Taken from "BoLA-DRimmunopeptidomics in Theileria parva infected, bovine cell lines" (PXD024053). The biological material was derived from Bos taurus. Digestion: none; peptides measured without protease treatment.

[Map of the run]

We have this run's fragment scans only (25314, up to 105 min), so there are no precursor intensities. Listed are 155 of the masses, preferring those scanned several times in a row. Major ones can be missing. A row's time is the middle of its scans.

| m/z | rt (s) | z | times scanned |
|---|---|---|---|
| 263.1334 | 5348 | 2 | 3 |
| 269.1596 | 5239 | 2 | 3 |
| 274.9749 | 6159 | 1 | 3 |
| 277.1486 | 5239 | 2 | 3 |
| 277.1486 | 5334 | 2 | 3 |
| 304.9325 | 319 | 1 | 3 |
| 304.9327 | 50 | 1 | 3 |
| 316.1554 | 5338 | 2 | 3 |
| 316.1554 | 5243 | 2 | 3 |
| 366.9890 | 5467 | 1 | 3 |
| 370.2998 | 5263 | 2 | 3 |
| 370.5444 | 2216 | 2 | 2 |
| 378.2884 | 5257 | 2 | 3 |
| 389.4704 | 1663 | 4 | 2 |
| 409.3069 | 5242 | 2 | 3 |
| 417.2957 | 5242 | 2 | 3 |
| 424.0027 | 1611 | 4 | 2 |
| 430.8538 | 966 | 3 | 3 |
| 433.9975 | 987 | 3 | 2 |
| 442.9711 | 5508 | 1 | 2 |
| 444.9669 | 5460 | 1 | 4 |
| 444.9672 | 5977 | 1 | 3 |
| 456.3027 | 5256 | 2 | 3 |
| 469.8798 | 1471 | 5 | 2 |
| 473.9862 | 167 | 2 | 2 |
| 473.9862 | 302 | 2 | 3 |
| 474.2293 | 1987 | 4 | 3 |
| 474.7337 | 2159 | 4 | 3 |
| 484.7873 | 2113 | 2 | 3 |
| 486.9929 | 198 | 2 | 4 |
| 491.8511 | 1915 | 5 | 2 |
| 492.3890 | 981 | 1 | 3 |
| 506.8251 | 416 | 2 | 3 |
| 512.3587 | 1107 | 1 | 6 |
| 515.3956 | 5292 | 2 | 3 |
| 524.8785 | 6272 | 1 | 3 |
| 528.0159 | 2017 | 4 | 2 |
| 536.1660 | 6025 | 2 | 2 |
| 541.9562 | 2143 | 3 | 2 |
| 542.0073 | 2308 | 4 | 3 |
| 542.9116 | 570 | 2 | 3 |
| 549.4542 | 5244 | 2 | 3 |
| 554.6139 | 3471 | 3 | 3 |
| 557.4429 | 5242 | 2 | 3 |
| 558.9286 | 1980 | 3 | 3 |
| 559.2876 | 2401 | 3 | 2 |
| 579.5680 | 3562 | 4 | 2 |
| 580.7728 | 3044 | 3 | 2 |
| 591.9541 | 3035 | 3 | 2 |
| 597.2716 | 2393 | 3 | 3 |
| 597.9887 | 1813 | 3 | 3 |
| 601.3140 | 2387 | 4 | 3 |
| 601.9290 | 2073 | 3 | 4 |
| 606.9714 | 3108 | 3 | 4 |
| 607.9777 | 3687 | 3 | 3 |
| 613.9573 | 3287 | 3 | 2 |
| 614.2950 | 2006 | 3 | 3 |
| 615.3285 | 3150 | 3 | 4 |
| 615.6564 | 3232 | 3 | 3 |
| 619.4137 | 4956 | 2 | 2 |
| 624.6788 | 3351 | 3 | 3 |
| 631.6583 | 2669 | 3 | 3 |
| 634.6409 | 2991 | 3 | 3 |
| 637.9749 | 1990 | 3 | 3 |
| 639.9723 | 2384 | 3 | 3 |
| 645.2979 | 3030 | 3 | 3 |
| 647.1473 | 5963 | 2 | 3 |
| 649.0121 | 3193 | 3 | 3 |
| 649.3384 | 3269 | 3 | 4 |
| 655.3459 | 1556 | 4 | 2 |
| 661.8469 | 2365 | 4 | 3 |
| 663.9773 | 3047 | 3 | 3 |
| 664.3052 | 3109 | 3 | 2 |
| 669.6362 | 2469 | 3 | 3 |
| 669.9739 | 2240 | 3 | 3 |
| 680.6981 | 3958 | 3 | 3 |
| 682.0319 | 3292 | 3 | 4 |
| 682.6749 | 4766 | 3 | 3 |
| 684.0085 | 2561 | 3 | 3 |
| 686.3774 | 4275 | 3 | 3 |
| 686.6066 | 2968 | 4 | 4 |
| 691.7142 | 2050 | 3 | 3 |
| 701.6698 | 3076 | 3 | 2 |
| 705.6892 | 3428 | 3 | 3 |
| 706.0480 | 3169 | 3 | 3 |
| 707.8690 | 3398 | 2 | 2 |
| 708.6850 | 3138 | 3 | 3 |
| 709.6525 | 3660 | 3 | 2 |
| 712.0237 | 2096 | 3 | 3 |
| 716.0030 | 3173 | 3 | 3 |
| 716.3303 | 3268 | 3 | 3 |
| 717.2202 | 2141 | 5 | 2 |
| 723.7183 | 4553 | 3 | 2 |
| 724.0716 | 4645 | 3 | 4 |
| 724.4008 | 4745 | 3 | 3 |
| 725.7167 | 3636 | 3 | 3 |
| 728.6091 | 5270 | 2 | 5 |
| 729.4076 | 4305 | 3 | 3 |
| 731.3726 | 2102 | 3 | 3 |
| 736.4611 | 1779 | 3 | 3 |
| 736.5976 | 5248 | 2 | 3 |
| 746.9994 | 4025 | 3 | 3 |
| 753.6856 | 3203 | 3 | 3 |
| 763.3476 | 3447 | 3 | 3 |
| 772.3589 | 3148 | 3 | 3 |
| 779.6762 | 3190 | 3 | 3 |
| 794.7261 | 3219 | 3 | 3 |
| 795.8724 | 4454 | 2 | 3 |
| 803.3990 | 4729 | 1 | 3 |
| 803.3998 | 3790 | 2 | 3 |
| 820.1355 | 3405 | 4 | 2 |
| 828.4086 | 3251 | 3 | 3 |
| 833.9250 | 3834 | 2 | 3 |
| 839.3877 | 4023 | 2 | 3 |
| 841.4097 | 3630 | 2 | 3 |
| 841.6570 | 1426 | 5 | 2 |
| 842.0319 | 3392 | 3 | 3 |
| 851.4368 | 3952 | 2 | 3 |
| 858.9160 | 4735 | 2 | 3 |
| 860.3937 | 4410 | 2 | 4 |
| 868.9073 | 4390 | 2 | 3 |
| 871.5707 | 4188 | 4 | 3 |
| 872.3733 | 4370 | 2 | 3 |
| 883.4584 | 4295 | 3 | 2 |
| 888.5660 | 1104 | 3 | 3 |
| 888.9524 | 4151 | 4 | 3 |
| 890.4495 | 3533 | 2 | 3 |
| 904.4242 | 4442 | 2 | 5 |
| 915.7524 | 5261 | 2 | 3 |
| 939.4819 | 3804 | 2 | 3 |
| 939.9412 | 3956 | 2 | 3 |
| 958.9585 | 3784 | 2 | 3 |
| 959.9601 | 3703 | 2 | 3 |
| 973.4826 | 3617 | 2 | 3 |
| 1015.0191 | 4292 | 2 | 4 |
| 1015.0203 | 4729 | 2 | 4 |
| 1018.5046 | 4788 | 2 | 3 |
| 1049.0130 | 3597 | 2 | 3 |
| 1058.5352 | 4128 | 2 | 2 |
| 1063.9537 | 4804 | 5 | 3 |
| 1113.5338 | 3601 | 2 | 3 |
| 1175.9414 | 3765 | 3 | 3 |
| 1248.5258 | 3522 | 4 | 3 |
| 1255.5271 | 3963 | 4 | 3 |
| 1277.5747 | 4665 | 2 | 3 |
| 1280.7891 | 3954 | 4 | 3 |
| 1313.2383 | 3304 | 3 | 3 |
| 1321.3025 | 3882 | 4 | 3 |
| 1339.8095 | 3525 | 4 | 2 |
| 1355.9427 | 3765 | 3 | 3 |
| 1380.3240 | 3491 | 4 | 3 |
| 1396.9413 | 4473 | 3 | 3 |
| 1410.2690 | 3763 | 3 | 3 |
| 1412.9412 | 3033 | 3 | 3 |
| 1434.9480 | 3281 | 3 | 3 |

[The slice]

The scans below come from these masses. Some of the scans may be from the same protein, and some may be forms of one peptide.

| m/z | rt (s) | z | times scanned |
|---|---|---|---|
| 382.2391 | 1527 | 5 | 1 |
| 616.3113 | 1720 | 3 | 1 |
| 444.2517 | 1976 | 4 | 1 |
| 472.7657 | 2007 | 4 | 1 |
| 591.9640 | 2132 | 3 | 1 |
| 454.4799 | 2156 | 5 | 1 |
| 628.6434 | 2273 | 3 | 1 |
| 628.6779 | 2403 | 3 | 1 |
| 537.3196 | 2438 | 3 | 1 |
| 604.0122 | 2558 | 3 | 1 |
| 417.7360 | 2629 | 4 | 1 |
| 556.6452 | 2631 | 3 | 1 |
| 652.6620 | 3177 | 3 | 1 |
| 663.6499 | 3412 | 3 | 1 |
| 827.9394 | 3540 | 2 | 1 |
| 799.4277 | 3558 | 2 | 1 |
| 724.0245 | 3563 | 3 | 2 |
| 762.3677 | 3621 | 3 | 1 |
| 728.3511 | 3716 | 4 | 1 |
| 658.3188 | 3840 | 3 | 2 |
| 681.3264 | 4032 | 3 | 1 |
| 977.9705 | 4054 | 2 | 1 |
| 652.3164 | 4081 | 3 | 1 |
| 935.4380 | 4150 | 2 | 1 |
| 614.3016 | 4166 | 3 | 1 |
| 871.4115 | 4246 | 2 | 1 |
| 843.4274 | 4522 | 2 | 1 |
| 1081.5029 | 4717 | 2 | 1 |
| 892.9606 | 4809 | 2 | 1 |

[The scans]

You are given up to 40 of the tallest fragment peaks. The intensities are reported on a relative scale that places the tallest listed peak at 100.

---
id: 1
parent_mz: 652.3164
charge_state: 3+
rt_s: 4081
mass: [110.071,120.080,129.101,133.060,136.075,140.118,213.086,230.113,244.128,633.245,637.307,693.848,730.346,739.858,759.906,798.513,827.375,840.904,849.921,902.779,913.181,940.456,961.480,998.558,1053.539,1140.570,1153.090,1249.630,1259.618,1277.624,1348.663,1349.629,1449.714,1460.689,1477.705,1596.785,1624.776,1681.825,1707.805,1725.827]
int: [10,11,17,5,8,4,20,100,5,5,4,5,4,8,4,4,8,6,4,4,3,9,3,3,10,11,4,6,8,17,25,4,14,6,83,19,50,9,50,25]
Matched peaks: 110.07: imm H, 120.08: imm F, 133.06: y1, 136.08: imm Y, 213.09: y2-NH3, 230.11: y2, 244.13: b2, 637.31: y11-H2O²⁺, 730.35: b12-H2O²⁺, 827.38: b6, 940.46: b7, 1053.54: b8, 1140.57: b9, 1249.63: a10, 1259.62: b10-H2O, 1277.62: b10, 1348.66: b11, 1449.71: a12, 1460.69: b12-NH3, 1477.71: b12, 1596.79: a13, 1624.78: b13, 1707.81: b14-H2O, 1725.83: b14
Interpretation: KDWSFYLLSHAEFTPN
Match confidence: 0.99
Source protein: Beta-2-microglobulin (B2M, P01888)

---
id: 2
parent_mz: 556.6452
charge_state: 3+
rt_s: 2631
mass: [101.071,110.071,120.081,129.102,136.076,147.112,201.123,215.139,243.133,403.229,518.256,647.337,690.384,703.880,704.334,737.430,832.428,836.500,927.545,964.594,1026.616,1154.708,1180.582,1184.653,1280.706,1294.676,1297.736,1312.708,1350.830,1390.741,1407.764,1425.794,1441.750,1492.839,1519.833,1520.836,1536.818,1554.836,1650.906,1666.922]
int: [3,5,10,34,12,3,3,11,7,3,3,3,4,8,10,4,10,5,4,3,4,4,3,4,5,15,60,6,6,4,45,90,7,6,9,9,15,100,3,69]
Matched peaks: 101.07: imm Q, 215.14: a2, 243.13: b2, 403.23: y3, 518.26: y4, 704.33: y5, 737.43: b6, 832.43: y6, 836.50: b7, 964.59: b8, 1280.71: y10-NH3, 1297.74: y10, 1425.79: y11, 1536.82: b12, 1554.84: y12
Interpretation: LEQPRIVKWDRDL
Match confidence: 0.99
Source protein: Beta-2-microglobulin (B2M, P01888)

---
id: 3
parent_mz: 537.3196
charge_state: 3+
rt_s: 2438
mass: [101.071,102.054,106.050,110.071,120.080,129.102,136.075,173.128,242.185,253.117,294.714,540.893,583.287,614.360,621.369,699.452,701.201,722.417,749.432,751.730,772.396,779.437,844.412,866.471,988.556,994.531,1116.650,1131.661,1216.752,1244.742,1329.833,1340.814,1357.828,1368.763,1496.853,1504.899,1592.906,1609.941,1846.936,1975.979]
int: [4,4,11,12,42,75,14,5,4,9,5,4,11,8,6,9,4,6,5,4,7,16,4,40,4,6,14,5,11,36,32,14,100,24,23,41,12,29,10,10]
Matched peaks: 101.07: imm Q, 106.05: y1, 120.08: imm F, 242.19: b2, 253.12: y2, 614.36: b11-NH3²⁺, 722.42: y6, 779.44: y7, 866.47: y8, 994.53: y9, 1131.66: b10, 1216.75: a11, 1244.74: b11, 1329.83: a12, 1357.83: b12, 1368.76: y12, 1496.85: y13, 1504.90: b13, 1609.94: parent
Interpretation: LKKFVQSGSRLLFS
Match confidence: 0.99
Source protein: procollagen-lysine 5-dioxygenase (PLOD3, F1MET0)

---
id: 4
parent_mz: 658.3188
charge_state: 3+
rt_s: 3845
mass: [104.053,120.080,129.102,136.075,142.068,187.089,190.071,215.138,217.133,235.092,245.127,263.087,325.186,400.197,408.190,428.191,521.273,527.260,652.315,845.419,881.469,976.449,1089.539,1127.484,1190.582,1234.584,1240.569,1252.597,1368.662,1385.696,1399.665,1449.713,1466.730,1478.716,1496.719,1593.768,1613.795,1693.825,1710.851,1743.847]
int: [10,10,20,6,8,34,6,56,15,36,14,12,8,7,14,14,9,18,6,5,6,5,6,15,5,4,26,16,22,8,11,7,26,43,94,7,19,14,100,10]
Matched peaks: 104.05: imm M, 120.08: imm F, 136.08: imm Y, 215.14: y2, 217.13: int PF-CO, 235.09: a2, 245.13: int PF, 263.09: b2, 325.19: y3-H2O, 408.19: int PFY, 521.27: y9-H2O²⁺, 652.32: parent-H2O³⁺, 1190.58: y10, 1449.71: y12-NH3, 1466.73: y12, 1613.80: y13, 1693.83: y14-NH3, 1710.85: y14
Interpretation: MMPFYLMKDCEIKQPV
Match confidence: 0.90
Source protein: WW domain binding protein 2 (WBP2, E1BGX4)

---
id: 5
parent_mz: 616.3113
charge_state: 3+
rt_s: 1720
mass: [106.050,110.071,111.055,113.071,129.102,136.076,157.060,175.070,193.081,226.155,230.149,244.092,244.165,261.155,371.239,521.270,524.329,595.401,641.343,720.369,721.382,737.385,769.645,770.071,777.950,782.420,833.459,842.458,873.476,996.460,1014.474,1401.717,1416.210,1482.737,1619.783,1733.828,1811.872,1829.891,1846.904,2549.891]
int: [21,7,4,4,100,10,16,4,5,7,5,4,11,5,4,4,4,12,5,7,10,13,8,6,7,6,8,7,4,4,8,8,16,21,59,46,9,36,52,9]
Matched peaks: 110.07: imm H, 129.10: y1-H2O, 136.08: imm Y, 226.16: y2-H2O, 244.17: y2, 521.27: y4, 720.37: y6, 833.46: y7, 996.46: b8-H2O, 1014.47: b8, 1482.74: y12, 1619.78: y13, 1733.83: y14, 1846.90: parent
Interpretation: INHYRNESLAQYNPK
Match confidence: 0.99
Source protein: Phosphatidylinositol 3-kinase regulatory subunit alpha (PIK3R1, P23727)

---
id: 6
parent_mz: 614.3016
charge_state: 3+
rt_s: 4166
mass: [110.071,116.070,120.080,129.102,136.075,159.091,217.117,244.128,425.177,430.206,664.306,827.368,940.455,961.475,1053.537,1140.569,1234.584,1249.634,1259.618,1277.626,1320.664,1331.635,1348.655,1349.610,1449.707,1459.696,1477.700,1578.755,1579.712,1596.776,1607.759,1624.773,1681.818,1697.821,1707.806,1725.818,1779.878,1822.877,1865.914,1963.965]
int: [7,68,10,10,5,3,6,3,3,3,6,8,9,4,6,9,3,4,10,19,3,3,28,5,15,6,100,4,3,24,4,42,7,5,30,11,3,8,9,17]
Against scan 1, the neutral mass is about 114.04 Da lighter. The peaks in common include scan 1's b7, b8, b9, b10, b11, b12, b13 and b14. Moved by the same mass: scan 1's y2 to 116.07 (y1 here).
Matched peaks: 110.07: imm H, 116.07: y1, 120.08: imm F, 136.08: imm Y, 159.09: imm W, 217.12: y2, 244.13: b2, 425.18: int SHAE, 430.21: b3, 664.31: b5, 827.37: b6, 940.46: b7, 1053.54: b8, 1140.57: b9, 1249.63: a10, 1259.62: b10-H2O, 1277.63: b10, 1320.66: a11, 1331.64: b11-NH3, 1348.66: b11, 1449.71: a12, 1459.70: b12-H2O, 1477.70: b12, 1596.78: a13, 1607.76: b13-NH3, 1624.77: b13, 1697.82: a14, 1707.81: b14-H2O, 1725.82: b14
Interpretation: KDWSFYLLSHAEFTP
Match confidence: 0.99
Source protein: Beta-2-microglobulin (B2M, P01888)

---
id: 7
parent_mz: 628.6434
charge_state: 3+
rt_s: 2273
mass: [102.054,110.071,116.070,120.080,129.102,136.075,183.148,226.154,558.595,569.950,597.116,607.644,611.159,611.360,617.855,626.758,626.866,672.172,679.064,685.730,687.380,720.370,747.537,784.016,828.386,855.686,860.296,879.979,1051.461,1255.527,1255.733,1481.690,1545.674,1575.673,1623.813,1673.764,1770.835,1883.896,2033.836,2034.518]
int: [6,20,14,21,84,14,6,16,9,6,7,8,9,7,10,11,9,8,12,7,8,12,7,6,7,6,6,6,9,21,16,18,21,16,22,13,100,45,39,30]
Matched peaks: 110.07: imm H, 116.07: y1, 136.08: imm Y, 183.15: a2, 558.60: y15³⁺, 720.37: b6, 828.39: y15-H2O²⁺, 1051.46: y10, 1545.67: y14, 1673.76: y15, 1770.84: y16, 1883.90: parent
Interpretation: IPKSYMISADM[Oxidation]AHAVHP
Match confidence: 0.90
Source protein: Aspartyl aminopeptidase (DNPEP, Q2HJH1)

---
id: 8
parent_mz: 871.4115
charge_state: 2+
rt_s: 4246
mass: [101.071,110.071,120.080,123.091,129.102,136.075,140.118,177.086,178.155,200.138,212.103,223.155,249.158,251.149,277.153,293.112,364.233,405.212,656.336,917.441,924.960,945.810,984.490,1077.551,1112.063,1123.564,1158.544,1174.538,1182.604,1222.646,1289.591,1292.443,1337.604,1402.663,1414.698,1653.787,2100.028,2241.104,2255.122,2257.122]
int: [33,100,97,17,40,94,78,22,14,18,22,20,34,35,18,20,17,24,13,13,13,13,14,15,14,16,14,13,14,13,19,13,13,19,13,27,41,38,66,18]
Matched peaks: 101.07: imm Q, 120.08: imm F, 136.08: imm Y, 177.09: y2, 249.16: a2, 277.15: b2, 405.21: b3, 1158.54: b9, 1174.54: y10, 1289.59: b10, 1337.60: y11, 1402.66: b11
Interpretation: YIQYEAFKDMLYSA
Match confidence: 0.99
Source protein: Solute carrier family 53 member 1 (XPR1, A0AAA9TYG5)

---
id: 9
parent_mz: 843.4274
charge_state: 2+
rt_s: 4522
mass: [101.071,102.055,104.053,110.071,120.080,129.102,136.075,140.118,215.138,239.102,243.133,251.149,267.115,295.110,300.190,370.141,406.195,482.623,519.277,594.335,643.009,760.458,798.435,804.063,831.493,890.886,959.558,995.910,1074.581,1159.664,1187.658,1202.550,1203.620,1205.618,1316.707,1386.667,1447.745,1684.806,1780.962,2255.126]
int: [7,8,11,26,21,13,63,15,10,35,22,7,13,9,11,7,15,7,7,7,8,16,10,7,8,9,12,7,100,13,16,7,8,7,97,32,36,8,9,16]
Matched peaks: 101.07: imm Q, 102.06: imm E, 104.05: imm M, 136.08: imm Y, 215.14: a2, 239.10: y2, 243.13: b2, 267.12: int MY-CO, 295.11: int MY, 370.14: y3, 406.20: b3, 519.28: b4, 594.34: b10²⁺, 760.46: b6, 831.49: b7, 959.56: b8, 1074.58: b9, 1159.66: a10, 1187.66: b10, 1316.71: b11, 1447.75: b12
Interpretation: LEYLKIAQDLEMYG
Match confidence: 0.99
Source protein: Moesin (MSN, Q2HJ49) (or a close relative)

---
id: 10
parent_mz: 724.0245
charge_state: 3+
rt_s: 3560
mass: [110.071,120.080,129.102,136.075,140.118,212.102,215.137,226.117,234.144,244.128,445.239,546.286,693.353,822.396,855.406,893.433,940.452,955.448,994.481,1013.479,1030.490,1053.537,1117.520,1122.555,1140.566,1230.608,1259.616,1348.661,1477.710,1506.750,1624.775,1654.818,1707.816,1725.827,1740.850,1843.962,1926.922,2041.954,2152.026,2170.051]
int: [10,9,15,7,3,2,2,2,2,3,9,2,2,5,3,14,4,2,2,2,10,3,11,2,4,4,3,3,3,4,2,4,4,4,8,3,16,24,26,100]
Relative to scan 1, this peptide measures about 215.12 Da heavier. Recurring here: scan 1's b2, b7, b8, b9, b11, b12, b13 and b14. Shifted by that mass: that scan's y2 to 445.24 (y4 here).
Matched peaks: 110.07: imm H, 120.08: imm F, 129.10: y1-H2O, 136.08: imm Y, 212.10: int PN, 226.12: b2-H2O, 234.14: y2, 244.13: b2, 445.24: y4, 546.29: y5, 693.35: y6, 822.40: y7, 893.43: y8, 940.45: b7, 955.45: y16-NH3²⁺, 1030.49: y9, 1053.54: b8, 1117.52: y10, 1122.56: b9-H2O, 1140.57: b9, 1230.61: y11, 1259.62: b10-H2O, 1348.66: b11, 1477.71: b12, 1506.75: y13, 1624.78: b13, 1707.82: b14-H2O, 1725.83: b14, 1740.85: y15, 1926.92: y16, 2041.95: y17, 2170.05: parent
Interpretation: KDWSFYLLSHAEFTPNSK
Match confidence: 0.99
Source protein: Beta-2-microglobulin (B2M, P01888)

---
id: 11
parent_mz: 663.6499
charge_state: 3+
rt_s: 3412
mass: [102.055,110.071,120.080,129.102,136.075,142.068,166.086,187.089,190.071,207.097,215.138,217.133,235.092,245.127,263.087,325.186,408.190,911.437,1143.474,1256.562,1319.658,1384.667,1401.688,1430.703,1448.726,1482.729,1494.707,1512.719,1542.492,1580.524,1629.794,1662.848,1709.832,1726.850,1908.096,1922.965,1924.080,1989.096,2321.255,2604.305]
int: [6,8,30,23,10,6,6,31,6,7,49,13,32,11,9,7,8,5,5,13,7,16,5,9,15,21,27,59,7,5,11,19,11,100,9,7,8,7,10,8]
Compared with scan 4, this peptide measures about 15.99 Da heavier. The peaks in common include that scan's b2 and y2. Moved by the same mass: that scan's y12 to 1482.73, y13 to 1629.79, y14 to 1726.85.
Matched peaks: 102.06: imm E, 120.08: imm F, 136.08: imm Y, 215.14: y2, 217.13: int PF-CO, 235.09: a2, 245.13: int PF, 263.09: b2, 325.19: y3-H2O, 408.19: int PFY, 1319.66: y11, 1482.73: y12, 1629.79: y13, 1662.85: y14-CH4SO, 1709.83: y14-NH3, 1726.85: y14
Interpretation: MMPFYLM[Oxidation]KDCEIKQPV
Match confidence: 0.90
Source protein: WW domain binding protein 2 (WBP2, E1BGX4)

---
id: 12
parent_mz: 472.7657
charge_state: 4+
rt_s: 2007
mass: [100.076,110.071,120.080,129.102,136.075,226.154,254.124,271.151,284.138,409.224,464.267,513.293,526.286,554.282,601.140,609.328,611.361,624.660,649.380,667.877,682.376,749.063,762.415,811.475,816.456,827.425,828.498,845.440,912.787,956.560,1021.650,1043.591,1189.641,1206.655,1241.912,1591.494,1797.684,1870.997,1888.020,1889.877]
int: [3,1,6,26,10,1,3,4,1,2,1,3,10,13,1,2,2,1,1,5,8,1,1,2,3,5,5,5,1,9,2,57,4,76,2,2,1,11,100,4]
Matched peaks: 136.08: imm Y, 254.12: b2-NH3, 271.15: b2, 284.14: int PW, 513.29: y9-H2O²⁺, 526.29: a4, 554.28: b4, 611.36: y5-NH3, 667.88: y11²⁺, 682.38: b5, 811.48: y7-NH3, 827.43: b6-H2O, 828.50: y7, 845.44: b6, 956.56: y8, 1043.59: y9, 1206.66: y10, 1888.02: parent
Interpretation: NRPWKYSQSISLRRP
Match confidence: 0.90
Source protein: Solute carrier family 53 member 1 (XPR1, A0AAA9TYG5)

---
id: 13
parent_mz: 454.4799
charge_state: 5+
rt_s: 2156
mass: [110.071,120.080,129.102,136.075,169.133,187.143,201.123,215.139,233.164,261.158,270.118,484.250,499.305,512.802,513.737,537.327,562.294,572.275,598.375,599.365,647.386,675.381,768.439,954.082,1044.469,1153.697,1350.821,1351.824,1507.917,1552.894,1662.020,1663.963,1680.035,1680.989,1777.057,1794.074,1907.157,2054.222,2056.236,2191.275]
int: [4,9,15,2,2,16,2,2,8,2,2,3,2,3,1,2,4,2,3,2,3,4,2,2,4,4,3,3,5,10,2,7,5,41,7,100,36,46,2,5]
Matched peaks: 120.08: imm F, 187.14: a2, 201.12: int TV, 215.14: b2, 233.16: int IF-CO, 261.16: int IF, 598.38: y5, 768.44: y14-NH3²⁺, 954.08: y17²⁺, 1552.89: y14, 1663.96: y15-NH3, 1680.99: y15, 1777.06: y16-NH3, 1794.07: y16, 1907.16: y17, 2054.22: y18
Interpretation: TIFIIKGVRKANTVERRGPL
Match confidence: 0.90
Source protein: Major histocompatibility complex, class II, DR alpha (BOLA-DRA, F6QPB9)

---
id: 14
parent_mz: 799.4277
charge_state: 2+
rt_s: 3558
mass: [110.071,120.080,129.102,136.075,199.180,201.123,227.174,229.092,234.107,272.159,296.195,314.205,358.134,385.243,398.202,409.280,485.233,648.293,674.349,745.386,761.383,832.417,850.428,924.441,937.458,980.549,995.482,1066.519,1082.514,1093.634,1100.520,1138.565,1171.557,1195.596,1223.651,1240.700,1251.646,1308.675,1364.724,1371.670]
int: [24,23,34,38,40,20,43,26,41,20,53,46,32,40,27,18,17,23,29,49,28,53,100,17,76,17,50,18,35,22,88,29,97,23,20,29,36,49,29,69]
Matched peaks: 136.08: imm Y, 199.18: a2, 201.12: int LS, 227.17: b2, 272.16: y3-H2O, 296.20: b3-H2O, 314.21: b3, 385.24: int LSIA, 398.20: int PDGK, 409.28: b4-H2O, 674.35: int PDGKYL, 832.42: y8-H2O, 850.43: y8, 937.46: y9, 1082.51: y10-H2O, 1100.52: y10, 1171.56: y11, 1308.68: b12, 1371.67: y13
Interpretation: ILSIAYSPDGKYLAS
Match confidence: 0.99
Source protein: Superkiller complex protein 8 (SKIC8, Q32LN7)

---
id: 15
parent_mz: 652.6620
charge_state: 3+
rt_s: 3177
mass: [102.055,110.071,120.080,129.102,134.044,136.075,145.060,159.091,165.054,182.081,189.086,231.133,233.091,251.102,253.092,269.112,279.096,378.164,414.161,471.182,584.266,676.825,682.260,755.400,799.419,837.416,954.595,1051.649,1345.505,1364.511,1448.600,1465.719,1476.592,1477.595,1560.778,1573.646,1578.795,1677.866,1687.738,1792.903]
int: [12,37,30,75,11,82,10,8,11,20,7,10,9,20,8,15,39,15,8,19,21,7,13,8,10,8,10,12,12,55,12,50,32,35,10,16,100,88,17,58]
Matched peaks: 102.06: imm E, 110.07: imm H, 136.08: imm Y, 251.10: a2, 279.10: b2, 378.16: b3, 414.16: y3, 471.18: y4, 584.27: y5, 676.83: y12²⁺, 837.42: y8, 1465.72: y13, 1560.78: y14-H2O, 1578.80: y14, 1677.87: y15, 1792.90: y16
Interpretation: YDVIIRMNNGPVLGHEE
Match confidence: 0.99
Source protein: Type 2 lactosamine alpha-2,3-sialyltransferase (ST3GAL6, Q6H8M7)

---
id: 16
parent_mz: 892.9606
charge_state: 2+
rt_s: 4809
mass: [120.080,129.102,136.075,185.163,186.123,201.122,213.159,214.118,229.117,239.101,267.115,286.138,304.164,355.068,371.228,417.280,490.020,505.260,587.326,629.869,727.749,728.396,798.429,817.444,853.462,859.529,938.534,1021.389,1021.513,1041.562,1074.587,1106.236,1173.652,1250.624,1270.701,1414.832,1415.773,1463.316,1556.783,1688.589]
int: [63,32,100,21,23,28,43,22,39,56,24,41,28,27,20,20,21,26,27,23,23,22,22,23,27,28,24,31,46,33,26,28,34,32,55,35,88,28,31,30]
Compared with scan 9, this peptide measures about 99.07 Da heavier. Recurring here: scan 9's y2. Moved by the same mass: scan 9's b3 to 505.26 (b4 here), b6 to 859.53 (b7 here), b9 to 1173.65 (b10 here), b11 to 1415.77 (b12 here).
Matched peaks: 136.08: imm Y, 185.16: a2, 213.16: b2, 239.10: y2, 505.26: b4, 587.33: b10²⁺, 859.53: b7, 1173.65: b10, 1415.77: b12
Interpretation: VLEYLKIAQDLEMYG
Match confidence: 0.90
Source protein: Moesin (MSN, Q2HJ49)

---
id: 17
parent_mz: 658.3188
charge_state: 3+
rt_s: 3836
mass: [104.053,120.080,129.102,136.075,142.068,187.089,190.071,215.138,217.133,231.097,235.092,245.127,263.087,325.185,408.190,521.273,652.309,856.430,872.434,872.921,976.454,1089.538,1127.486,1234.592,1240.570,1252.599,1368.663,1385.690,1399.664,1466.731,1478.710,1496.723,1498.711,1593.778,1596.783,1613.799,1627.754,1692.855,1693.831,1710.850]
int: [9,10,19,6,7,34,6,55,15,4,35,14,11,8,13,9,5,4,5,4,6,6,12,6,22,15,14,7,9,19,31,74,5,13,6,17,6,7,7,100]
Same precursor as scan 4 and at about the same time. Shared peaks include that scan's b2, y2, y12, y13 and y14.
Matched peaks: 104.05: imm M, 120.08: imm F, 136.08: imm Y, 215.14: y2, 217.13: int PF-CO, 235.09: a2, 245.13: int PF, 263.09: b2, 325.19: y3-H2O, 408.19: int PFY, 521.27: y9-H2O²⁺, 652.31: parent-H2O³⁺, 1466.73: y12, 1596.78: y13-NH3, 1613.80: y13, 1692.86: y14-H2O, 1693.83: y14-NH3, 1710.85: y14
Interpretation: MMPFYLMKDCEIKQPV
Match confidence: 0.90
Source protein: WW domain binding protein 2 (WBP2, E1BGX4)

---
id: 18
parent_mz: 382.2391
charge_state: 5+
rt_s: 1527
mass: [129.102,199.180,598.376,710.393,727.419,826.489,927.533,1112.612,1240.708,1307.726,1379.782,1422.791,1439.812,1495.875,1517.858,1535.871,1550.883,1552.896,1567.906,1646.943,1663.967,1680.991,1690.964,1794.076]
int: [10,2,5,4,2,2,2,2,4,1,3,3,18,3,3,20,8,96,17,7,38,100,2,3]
Against scan 13, the neutral mass is about 361.20 Da lighter. The peaks in common include scan 13's y5, y14, y15 and y16.
Matched peaks: 199.18: a2, 598.38: y5, 710.39: y6-NH3, 727.42: y6, 826.49: y7, 927.53: y8, 1112.61: y10, 1240.71: y11, 1379.78: y12-NH3, 1495.88: y13, 1535.87: y14-NH3, 1552.90: y14, 1663.97: y15-NH3, 1680.99: y15, 1794.08: y16
Interpretation: IIKGVRKANTVERRGPL
Match confidence: 0.99
Source protein: Major histocompatibility complex, class II, DR alpha (BOLA-DRA, F6QPB9)

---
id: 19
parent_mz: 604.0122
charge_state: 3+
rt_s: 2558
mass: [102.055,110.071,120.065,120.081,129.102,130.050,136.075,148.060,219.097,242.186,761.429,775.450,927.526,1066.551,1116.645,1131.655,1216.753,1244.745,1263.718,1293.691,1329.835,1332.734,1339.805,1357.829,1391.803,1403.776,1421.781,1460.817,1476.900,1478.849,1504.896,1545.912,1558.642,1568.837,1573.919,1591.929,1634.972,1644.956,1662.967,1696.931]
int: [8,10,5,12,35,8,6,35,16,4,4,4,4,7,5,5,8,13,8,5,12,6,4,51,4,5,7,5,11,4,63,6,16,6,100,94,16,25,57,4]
Compared with scan 3, this peptide measures about 200.08 Da heavier. Recurring here: scan 3's b2, b10, b11, b12 and b13. Shifted by that mass: that scan's y8 to 1066.55 (y10 here), y12 to 1568.84 (y14 here), y13 to 1696.93 (y15 here).
Matched peaks: 102.06: imm E, 120.08: imm F, 130.05: y1-H2O, 148.06: y1, 219.10: y2, 242.19: b2, 1066.55: y10, 1131.66: b10, 1216.75: a11, 1244.75: b11, 1329.84: a12, 1357.83: b12, 1476.90: a13, 1504.90: b13, 1568.84: y14, 1573.92: b14-H2O, 1591.93: b14, 1634.97: a15, 1644.96: b15-H2O, 1662.97: b15, 1696.93: y15
Interpretation: LKKFVQSGSRLLFSAE
Match confidence: 0.99
Source protein: procollagen-lysine 5-dioxygenase (PLOD3, F1MET0)

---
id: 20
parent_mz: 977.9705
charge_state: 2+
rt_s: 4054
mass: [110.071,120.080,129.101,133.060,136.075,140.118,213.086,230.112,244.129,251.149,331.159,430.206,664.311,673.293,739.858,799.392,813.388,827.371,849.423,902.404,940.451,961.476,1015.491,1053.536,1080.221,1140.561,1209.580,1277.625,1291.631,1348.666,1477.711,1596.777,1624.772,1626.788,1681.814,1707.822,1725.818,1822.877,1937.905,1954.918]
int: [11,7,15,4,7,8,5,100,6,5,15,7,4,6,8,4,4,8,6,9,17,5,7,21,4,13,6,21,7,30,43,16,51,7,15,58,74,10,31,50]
Same neutral mass as scan 1, in a different charge state and at about the same time. The peaks in common include that scan's b9, b10, b11, b12, b13, b14, y1 and y2.
Matched peaks: 110.07: imm H, 120.08: imm F, 133.06: y1, 136.08: imm Y, 213.09: y2-NH3, 230.11: y2, 244.13: b2, 331.16: y3, 430.21: b3, 664.31: b5, 827.37: b6, 902.40: y8, 940.45: b7, 1015.49: y9, 1053.54: b8, 1140.56: b9, 1277.63: b10, 1291.63: y11, 1348.67: b11, 1477.71: b12, 1596.78: a13, 1624.77: b13, 1707.82: b14-H2O, 1725.82: b14, 1822.88: b15, 1954.92: parent
Interpretation: KDWSFYLLSHAEFTPN
Match confidence: 0.99
Source protein: Beta-2-microglobulin (B2M, P01888)

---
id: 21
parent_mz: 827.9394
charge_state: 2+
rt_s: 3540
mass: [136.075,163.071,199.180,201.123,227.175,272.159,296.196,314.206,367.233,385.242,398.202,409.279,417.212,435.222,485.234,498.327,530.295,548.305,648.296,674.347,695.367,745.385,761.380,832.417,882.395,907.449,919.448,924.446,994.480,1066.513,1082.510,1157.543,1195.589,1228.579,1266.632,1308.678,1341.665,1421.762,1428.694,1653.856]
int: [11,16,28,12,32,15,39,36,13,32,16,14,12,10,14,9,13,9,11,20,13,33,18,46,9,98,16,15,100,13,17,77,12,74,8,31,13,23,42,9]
Relative to scan 14, this peptide measures about 57.02 Da heavier. The peaks in common include that scan's b2, b3 and b12. Moved by the same mass: that scan's y8 to 907.45 (y9 here), y9 to 994.48 (y10 here), y10 to 1157.54 (y11 here), y11 to 1228.58 (y12 here), y13 to 1428.69 (y14 here).
Matched peaks: 136.08: imm Y, 163.07: y2, 199.18: a2, 201.12: int LS, 227.18: b2, 272.16: int SIA, 296.20: b3-H2O, 314.21: b3, 385.24: int LSIA, 398.20: int PDGK, 409.28: b4-H2O, 435.22: int SIAY, 498.33: b5, 674.35: int PDGKYL, 695.37: y7, 907.45: y9, 994.48: y10, 1157.54: y11, 1228.58: y12, 1308.68: b12, 1341.67: y13, 1421.76: b13, 1428.69: y14
Interpretation: ILSIAYSPDGKYLASG
Match confidence: 0.99
Source protein: Superkiller complex protein 8 (SKIC8, Q32LN7)

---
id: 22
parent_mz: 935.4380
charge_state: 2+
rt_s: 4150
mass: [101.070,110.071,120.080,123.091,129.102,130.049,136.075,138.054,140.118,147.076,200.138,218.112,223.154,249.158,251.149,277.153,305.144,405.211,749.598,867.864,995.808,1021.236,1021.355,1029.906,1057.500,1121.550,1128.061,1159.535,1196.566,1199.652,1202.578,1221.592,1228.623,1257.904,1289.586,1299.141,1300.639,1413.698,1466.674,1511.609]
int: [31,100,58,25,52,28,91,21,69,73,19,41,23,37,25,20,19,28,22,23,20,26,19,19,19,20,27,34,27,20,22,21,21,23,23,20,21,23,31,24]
Compared with scan 8, the neutral mass is about 128.05 Da heavier. Recurring here: scan 8's b2, b3 and b10. Moved by the same mass: scan 8's y2 to 305.14 (y3 here).
Matched peaks: 101.07: imm Q, 120.08: imm F, 130.05: y1-NH3, 136.08: imm Y, 147.08: y1, 218.11: y2, 249.16: a2, 277.15: b2, 305.14: y3, 405.21: b3, 1289.59: b10
Interpretation: YIQYEAFKDMLYSAQ
Match confidence: 0.90
Source protein: Solute carrier family 53 member 1 (XPR1, A0AAA9TYG5)

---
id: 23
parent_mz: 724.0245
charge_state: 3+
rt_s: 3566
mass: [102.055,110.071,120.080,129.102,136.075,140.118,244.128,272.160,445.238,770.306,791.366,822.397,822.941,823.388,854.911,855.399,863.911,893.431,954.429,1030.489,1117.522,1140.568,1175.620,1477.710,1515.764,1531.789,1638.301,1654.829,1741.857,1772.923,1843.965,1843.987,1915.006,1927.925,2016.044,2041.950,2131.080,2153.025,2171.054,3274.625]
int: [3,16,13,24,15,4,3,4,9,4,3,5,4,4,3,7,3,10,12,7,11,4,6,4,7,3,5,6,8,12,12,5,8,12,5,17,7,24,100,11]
The same precursor as scan 10 and at about the same time. Recurring here: scan 10's b9, b12, y4, y7, y8, y9, y10 and y17.
Matched peaks: 102.06: imm E, 110.07: imm H, 120.08: imm F, 129.10: y1-H2O, 136.08: imm Y, 244.13: b2, 445.24: y4, 822.40: y7, 893.43: y8, 1030.49: y9, 1117.52: y10, 1140.57: b9, 1477.71: b12, 2041.95: y17
Interpretation: KDWSFYLLSHAEFTPNSK
Match confidence: 0.90
Source protein: Beta-2-microglobulin (B2M, P01888)

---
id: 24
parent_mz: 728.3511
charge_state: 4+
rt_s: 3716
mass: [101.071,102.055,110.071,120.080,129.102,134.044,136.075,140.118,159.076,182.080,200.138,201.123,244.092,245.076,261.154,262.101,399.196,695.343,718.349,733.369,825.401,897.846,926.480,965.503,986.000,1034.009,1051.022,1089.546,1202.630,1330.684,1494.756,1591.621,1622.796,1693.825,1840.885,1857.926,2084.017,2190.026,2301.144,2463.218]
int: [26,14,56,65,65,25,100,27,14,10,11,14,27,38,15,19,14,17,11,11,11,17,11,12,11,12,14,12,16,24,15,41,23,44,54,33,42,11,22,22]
Matched peaks: 101.07: imm Q, 102.06: imm E, 120.08: imm F, 134.04: y1, 136.08: imm Y, 159.08: int SA, 244.09: y2-H2O, 245.08: y2-NH3, 262.10: y2, 695.34: b16³⁺, 926.48: b7, 1034.01: b16-NH3²⁺, 1089.55: b8, 1202.63: b9, 1330.68: b10, 1622.80: b12, 1693.83: b13, 1840.89: b14, 2084.02: b16
Interpretation: TPEWRKQYIQYEAFKDMLYSAQD
Match confidence: 0.90
Source protein: Solute carrier family 53 member 1 (XPR1, A0AAA9TYG5)

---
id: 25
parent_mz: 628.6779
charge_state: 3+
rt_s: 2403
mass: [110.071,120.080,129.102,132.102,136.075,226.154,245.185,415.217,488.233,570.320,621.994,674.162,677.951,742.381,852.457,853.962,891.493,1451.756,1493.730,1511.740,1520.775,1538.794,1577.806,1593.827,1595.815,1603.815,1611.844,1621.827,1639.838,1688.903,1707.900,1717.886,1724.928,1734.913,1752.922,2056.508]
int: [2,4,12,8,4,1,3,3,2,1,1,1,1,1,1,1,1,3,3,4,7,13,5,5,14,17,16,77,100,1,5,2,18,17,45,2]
Matched peaks: 120.08: imm F, 132.10: y1, 136.08: imm Y, 226.15: b2, 245.19: y2, 570.32: b5, 891.49: y8, 1451.76: b12, 1520.78: b13-H2O, 1538.79: b13, 1611.84: a14, 1621.83: b14-H2O, 1639.84: b14, 1724.93: a15, 1734.91: b15-H2O, 1752.92: b15
Interpretation: KPESKYFLTRNSSTII
Match confidence: 0.90
Source protein: Aspartyl aminopeptidase (DNPEP, Q2HJH1)

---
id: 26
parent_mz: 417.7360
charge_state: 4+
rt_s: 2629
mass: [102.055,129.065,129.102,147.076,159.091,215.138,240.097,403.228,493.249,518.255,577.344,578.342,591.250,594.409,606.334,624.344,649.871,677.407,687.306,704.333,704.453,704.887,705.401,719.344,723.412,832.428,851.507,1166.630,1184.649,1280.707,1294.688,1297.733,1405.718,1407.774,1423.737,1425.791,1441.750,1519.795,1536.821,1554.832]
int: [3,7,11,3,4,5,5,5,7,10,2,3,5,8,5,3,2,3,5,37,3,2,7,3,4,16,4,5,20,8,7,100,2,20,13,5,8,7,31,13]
Same neutral mass as scan 2, in a different charge state and at about the same time. Recurring here: that scan's b12, y3, y4, y5, y6, y10, y11 and y12.
Matched peaks: 102.06: imm E, 159.09: imm W, 215.14: a2, 403.23: y3, 518.26: y4, 594.41: int PRIVK, 606.33: b5-H2O, 624.34: b5, 687.31: y5-NH3, 704.33: y5, 704.89: y11-NH3²⁺, 832.43: y6, 1280.71: y10-NH3, 1297.73: y10, 1407.77: y11-H2O, 1425.79: y11, 1519.80: b12-NH3, 1536.82: b12, 1554.83: y12
Interpretation: LEQPRIVKWDRDL
Match confidence: 0.99
Source protein: Beta-2-microglobulin (B2M, P01888)

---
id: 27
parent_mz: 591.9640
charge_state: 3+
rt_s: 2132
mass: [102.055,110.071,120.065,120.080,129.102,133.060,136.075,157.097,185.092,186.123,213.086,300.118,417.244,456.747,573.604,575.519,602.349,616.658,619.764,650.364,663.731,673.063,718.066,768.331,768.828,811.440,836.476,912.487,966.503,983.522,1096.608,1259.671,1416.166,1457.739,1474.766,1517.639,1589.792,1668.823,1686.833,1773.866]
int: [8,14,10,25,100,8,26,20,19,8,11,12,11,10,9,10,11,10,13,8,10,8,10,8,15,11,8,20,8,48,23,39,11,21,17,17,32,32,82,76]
Matched peaks: 110.07: imm H, 133.06: y1, 136.08: imm Y, 157.10: a2, 185.09: b2, 186.12: int GK, 213.09: int PD, 300.12: b3, 417.24: y4, 456.75: y9²⁺, 811.44: y8, 912.49: y9, 966.50: y10-NH3, 983.52: y10, 1096.61: y11, 1259.67: y12, 1457.74: y14-NH3, 1474.77: y14, 1589.79: y15, 1668.82: y16-H2O, 1686.83: y16, 1773.87: parent
Interpretation: SPDSQYLATGTHVGKVN
Match confidence: 0.99
Source protein: Superkiller complex protein 8 (SKIC8, Q32LN7)

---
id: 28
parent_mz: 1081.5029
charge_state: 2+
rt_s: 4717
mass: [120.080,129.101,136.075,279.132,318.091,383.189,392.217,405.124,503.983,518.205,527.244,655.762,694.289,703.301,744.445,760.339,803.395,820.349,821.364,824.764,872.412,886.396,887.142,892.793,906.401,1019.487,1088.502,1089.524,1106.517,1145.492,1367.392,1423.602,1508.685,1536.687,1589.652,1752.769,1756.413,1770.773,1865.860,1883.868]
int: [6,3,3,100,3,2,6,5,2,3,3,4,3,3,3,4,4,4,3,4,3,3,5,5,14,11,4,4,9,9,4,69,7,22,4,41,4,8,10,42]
Matched peaks: 120.08: imm F, 136.08: imm Y, 279.13: y2, 318.09: int SDD, 383.19: b4, 392.22: y3, 405.12: int SSDD, 527.24: int PGDKE, 703.30: b13-H2O²⁺, 760.34: b14-NH3²⁺, 803.40: b7, 906.40: b8, 1019.49: b9, 1088.50: b10-H2O, 1106.52: b10, 1423.60: b13, 1508.69: a14, 1536.69: b14, 1752.77: b16-H2O, 1770.77: b16, 1865.86: b17-H2O, 1883.87: b17
Interpretation: IPGDKEYCISSDDLFSLPY
Match confidence: 0.99
Source protein: Thioredoxin reductase 1, cytoplasmic (TXNRD1, O62768)

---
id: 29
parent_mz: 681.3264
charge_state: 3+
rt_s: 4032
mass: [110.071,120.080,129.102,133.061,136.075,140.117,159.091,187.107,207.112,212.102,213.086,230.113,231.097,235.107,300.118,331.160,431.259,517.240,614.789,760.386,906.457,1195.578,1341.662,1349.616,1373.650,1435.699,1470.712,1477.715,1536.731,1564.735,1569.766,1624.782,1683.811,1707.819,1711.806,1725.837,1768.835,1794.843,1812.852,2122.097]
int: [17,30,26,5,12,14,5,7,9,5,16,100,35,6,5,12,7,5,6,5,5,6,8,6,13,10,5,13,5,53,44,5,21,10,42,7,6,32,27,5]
Relative to scan 1, the neutral mass is about 87.03 Da heavier. Shared peaks include that scan's y1 and y2. Shifted by that mass: scan 1's b2 to 331.16 (b3 here), b11 to 1435.70 (b12 here), b12 to 1564.74 (b13 here), b13 to 1711.81 (b14 here), b14 to 1812.85 (b15 here).
Matched peaks: 110.07: imm H, 120.08: imm F, 133.06: y1, 136.08: imm Y, 159.09: imm W, 207.11: int SF-CO, 212.10: y2-H2O, 213.09: y2-NH3, 230.11: y2, 235.11: int SF, 331.16: b3, 517.24: b4, 1435.70: b12, 1564.74: b13, 1683.81: a14, 1711.81: b14, 1794.84: b15-H2O, 1812.85: b15
Interpretation: SKDWSFYLLSHAEFTPN
Match confidence: 0.90
Source protein: Beta-2-microglobulin (B2M, P01888)

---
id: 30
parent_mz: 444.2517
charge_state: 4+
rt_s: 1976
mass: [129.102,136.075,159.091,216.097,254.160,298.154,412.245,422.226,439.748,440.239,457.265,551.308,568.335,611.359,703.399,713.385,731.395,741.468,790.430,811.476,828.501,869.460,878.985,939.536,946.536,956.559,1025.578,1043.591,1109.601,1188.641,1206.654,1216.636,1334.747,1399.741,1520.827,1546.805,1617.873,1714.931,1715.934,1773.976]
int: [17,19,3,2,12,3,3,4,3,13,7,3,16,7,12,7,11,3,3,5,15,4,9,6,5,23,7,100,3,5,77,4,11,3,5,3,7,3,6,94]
Compared with scan 12, the neutral mass is about 114.06 Da lighter. Recurring here: that scan's y7, y8, y9 and y10. Shifted by that mass: scan 12's b6 to 731.40 (b5 here).
Matched peaks: 136.08: imm Y, 159.09: imm W, 216.10: int SQ, 254.16: b2, 412.25: a3, 422.23: b3-H2O, 439.75: parent-H2O⁴⁺, 440.24: b3, 551.31: b4-NH3, 568.34: b4, 611.36: y5-NH3, 703.40: a5, 713.39: b5-H2O, 731.40: b5, 741.47: y6, 811.48: y7-NH3, 828.50: y7, 939.54: y8-NH3, 956.56: y8, 1025.58: y9-H2O, 1043.59: y9, 1188.64: y10-H2O, 1206.65: y10, 1334.75: y11, 1520.83: y12, 1617.87: y13, 1773.98: parent
Interpretation: RPWKYSQSISLRRP
Match confidence: 0.99
Source protein: Solute carrier family 53 member 1 (XPR1, A0AAA9TYG5)

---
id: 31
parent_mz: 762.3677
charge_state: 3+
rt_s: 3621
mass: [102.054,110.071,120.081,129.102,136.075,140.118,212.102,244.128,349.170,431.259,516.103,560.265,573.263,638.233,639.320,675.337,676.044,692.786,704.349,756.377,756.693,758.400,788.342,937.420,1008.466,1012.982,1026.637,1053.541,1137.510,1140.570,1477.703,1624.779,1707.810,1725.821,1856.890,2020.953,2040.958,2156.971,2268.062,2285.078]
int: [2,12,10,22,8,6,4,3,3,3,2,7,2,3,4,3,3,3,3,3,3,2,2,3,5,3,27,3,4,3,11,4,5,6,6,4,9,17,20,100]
Compared with scan 10, the neutral mass is about 115.03 Da heavier. Shared peaks include scan 10's b2, b8, b9, b12, b13 and b14. Moved by the same mass: that scan's y2 to 349.17 (y3 here), y4 to 560.27 (y5 here), y7 to 937.42 (y8 here), y8 to 1008.47 (y9 here), y17 to 2156.97 (y18 here).
Matched peaks: 102.05: imm E, 110.07: imm H, 120.08: imm F, 136.08: imm Y, 244.13: b2, 349.17: y3, 560.27: y5, 573.26: y10²⁺, 639.32: b10²⁺, 756.69: parent-NH3³⁺, 937.42: y8, 1008.47: y9, 1012.98: y17-NH3²⁺, 1053.54: b8, 1140.57: b9, 1477.70: b12, 1624.78: b13, 1707.81: b14-H2O, 1725.82: b14, 2156.97: y18, 2285.08: parent
Interpretation: KDWSFYLLSHAEFTPNSKD
Match confidence: 0.99
Source protein: Beta-2-microglobulin (B2M, P01888)

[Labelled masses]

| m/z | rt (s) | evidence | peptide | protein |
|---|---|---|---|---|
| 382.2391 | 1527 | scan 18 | IIKGVRKANTVERRGPL | BOLA-DRA |
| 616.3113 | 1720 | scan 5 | INHYRNESLAQYNPK | PIK3R1 |
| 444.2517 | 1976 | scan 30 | RPWKYSQSISLRRP | XPR1 |
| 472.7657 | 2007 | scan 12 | NRPWKYSQSISLRRP | XPR1 |
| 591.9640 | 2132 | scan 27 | SPDSQYLATGTHVGKVN | SKIC8 |
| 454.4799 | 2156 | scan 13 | TIFIIKGVRKANTVERRGPL | BOLA-DRA |
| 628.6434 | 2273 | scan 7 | IPKSYMISADM[Oxidation]AHAVHP | DNPEP |
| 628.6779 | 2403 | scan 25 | KPESKYFLTRNSSTII | DNPEP |
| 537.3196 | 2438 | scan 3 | LKKFVQSGSRLLFS | PLOD3 |
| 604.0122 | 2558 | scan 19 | LKKFVQSGSRLLFSAE | PLOD3 |
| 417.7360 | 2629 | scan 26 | LEQPRIVKWDRDL | B2M |
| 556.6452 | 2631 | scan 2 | LEQPRIVKWDRDL | B2M |
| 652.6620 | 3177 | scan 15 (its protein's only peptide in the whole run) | YDVIIRMNNGPVLGHEE | ST3GAL6 (rests on one peptide) |
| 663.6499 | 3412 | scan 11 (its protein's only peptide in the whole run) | MMPFYLM[Oxidation]KDCEIKQPV | WBP2 (rests on one peptide) |
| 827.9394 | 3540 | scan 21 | ILSIAYSPDGKYLASG | SKIC8 |
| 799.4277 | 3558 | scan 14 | ILSIAYSPDGKYLAS | SKIC8 |
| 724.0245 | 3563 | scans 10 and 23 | KDWSFYLLSHAEFTPNSK | B2M |
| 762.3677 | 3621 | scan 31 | KDWSFYLLSHAEFTPNSKD | B2M |
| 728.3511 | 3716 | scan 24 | TPEWRKQYIQYEAFKDMLYSAQD | XPR1 |
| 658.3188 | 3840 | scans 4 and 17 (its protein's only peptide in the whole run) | MMPFYLMKDCEIKQPV | WBP2 (rests on one peptide) |
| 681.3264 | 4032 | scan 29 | SKDWSFYLLSHAEFTPN | B2M |
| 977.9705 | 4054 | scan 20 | KDWSFYLLSHAEFTPN | B2M |
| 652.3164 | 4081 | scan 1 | KDWSFYLLSHAEFTPN | B2M |
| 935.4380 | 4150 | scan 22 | YIQYEAFKDMLYSAQ | XPR1 |
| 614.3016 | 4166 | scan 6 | KDWSFYLLSHAEFTP | B2M |
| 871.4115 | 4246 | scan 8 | YIQYEAFKDMLYSA | XPR1 |
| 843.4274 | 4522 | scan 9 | LEYLKIAQDLEMYG | MSN (or a close relative) |
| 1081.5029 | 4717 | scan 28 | IPGDKEYCISSDDLFSLPY | TXNRD1 |
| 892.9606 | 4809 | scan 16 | VLEYLKIAQDLEMYG | MSN |

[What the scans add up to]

- Scans 1, 2, 6, 10, 20, 23, 26, 29 and 31: 6 peptides of Beta-2-microglobulin (B2M, P01888). These scans cover residues 76-95 and 106-118 of its 118 residues.
- Scans 3 and 19: 2 peptides of procollagen-lysine 5-dioxygenase (PLOD3, F1MET0). These scans cover residues 139-154 of its 751 residues.
- Scans 7 and 25: 2 peptides of Aspartyl aminopeptidase (DNPEP, Q2HJH1). These scans cover residues 55-70 and 333-349 of its 471 residues.
- Scans 8, 12, 22, 24 and 30: 5 peptides of Solute carrier family 53 member 1 (XPR1, A0AAA9TYG5). These scans cover residues 12-34 and 658-672 of its 696 residues.
- Scans 9 and 16: 2 peptides of Moesin (MSN, Q2HJ49). These scans cover residues 188-202 of its 577 residues. 1 of the peptides could also come from a close relative.
- Scans 13 and 18: 2 peptides of Major histocompatibility complex, class II, DR alpha (BOLA-DRA, F6QPB9). These scans cover residues 252-271 of its 271 residues.
- Scans 14, 21 and 27: 3 peptides of Superkiller complex protein 8 (SKIC8, Q32LN7). These scans cover residues 115-131 and 151-166 of its 305 residues.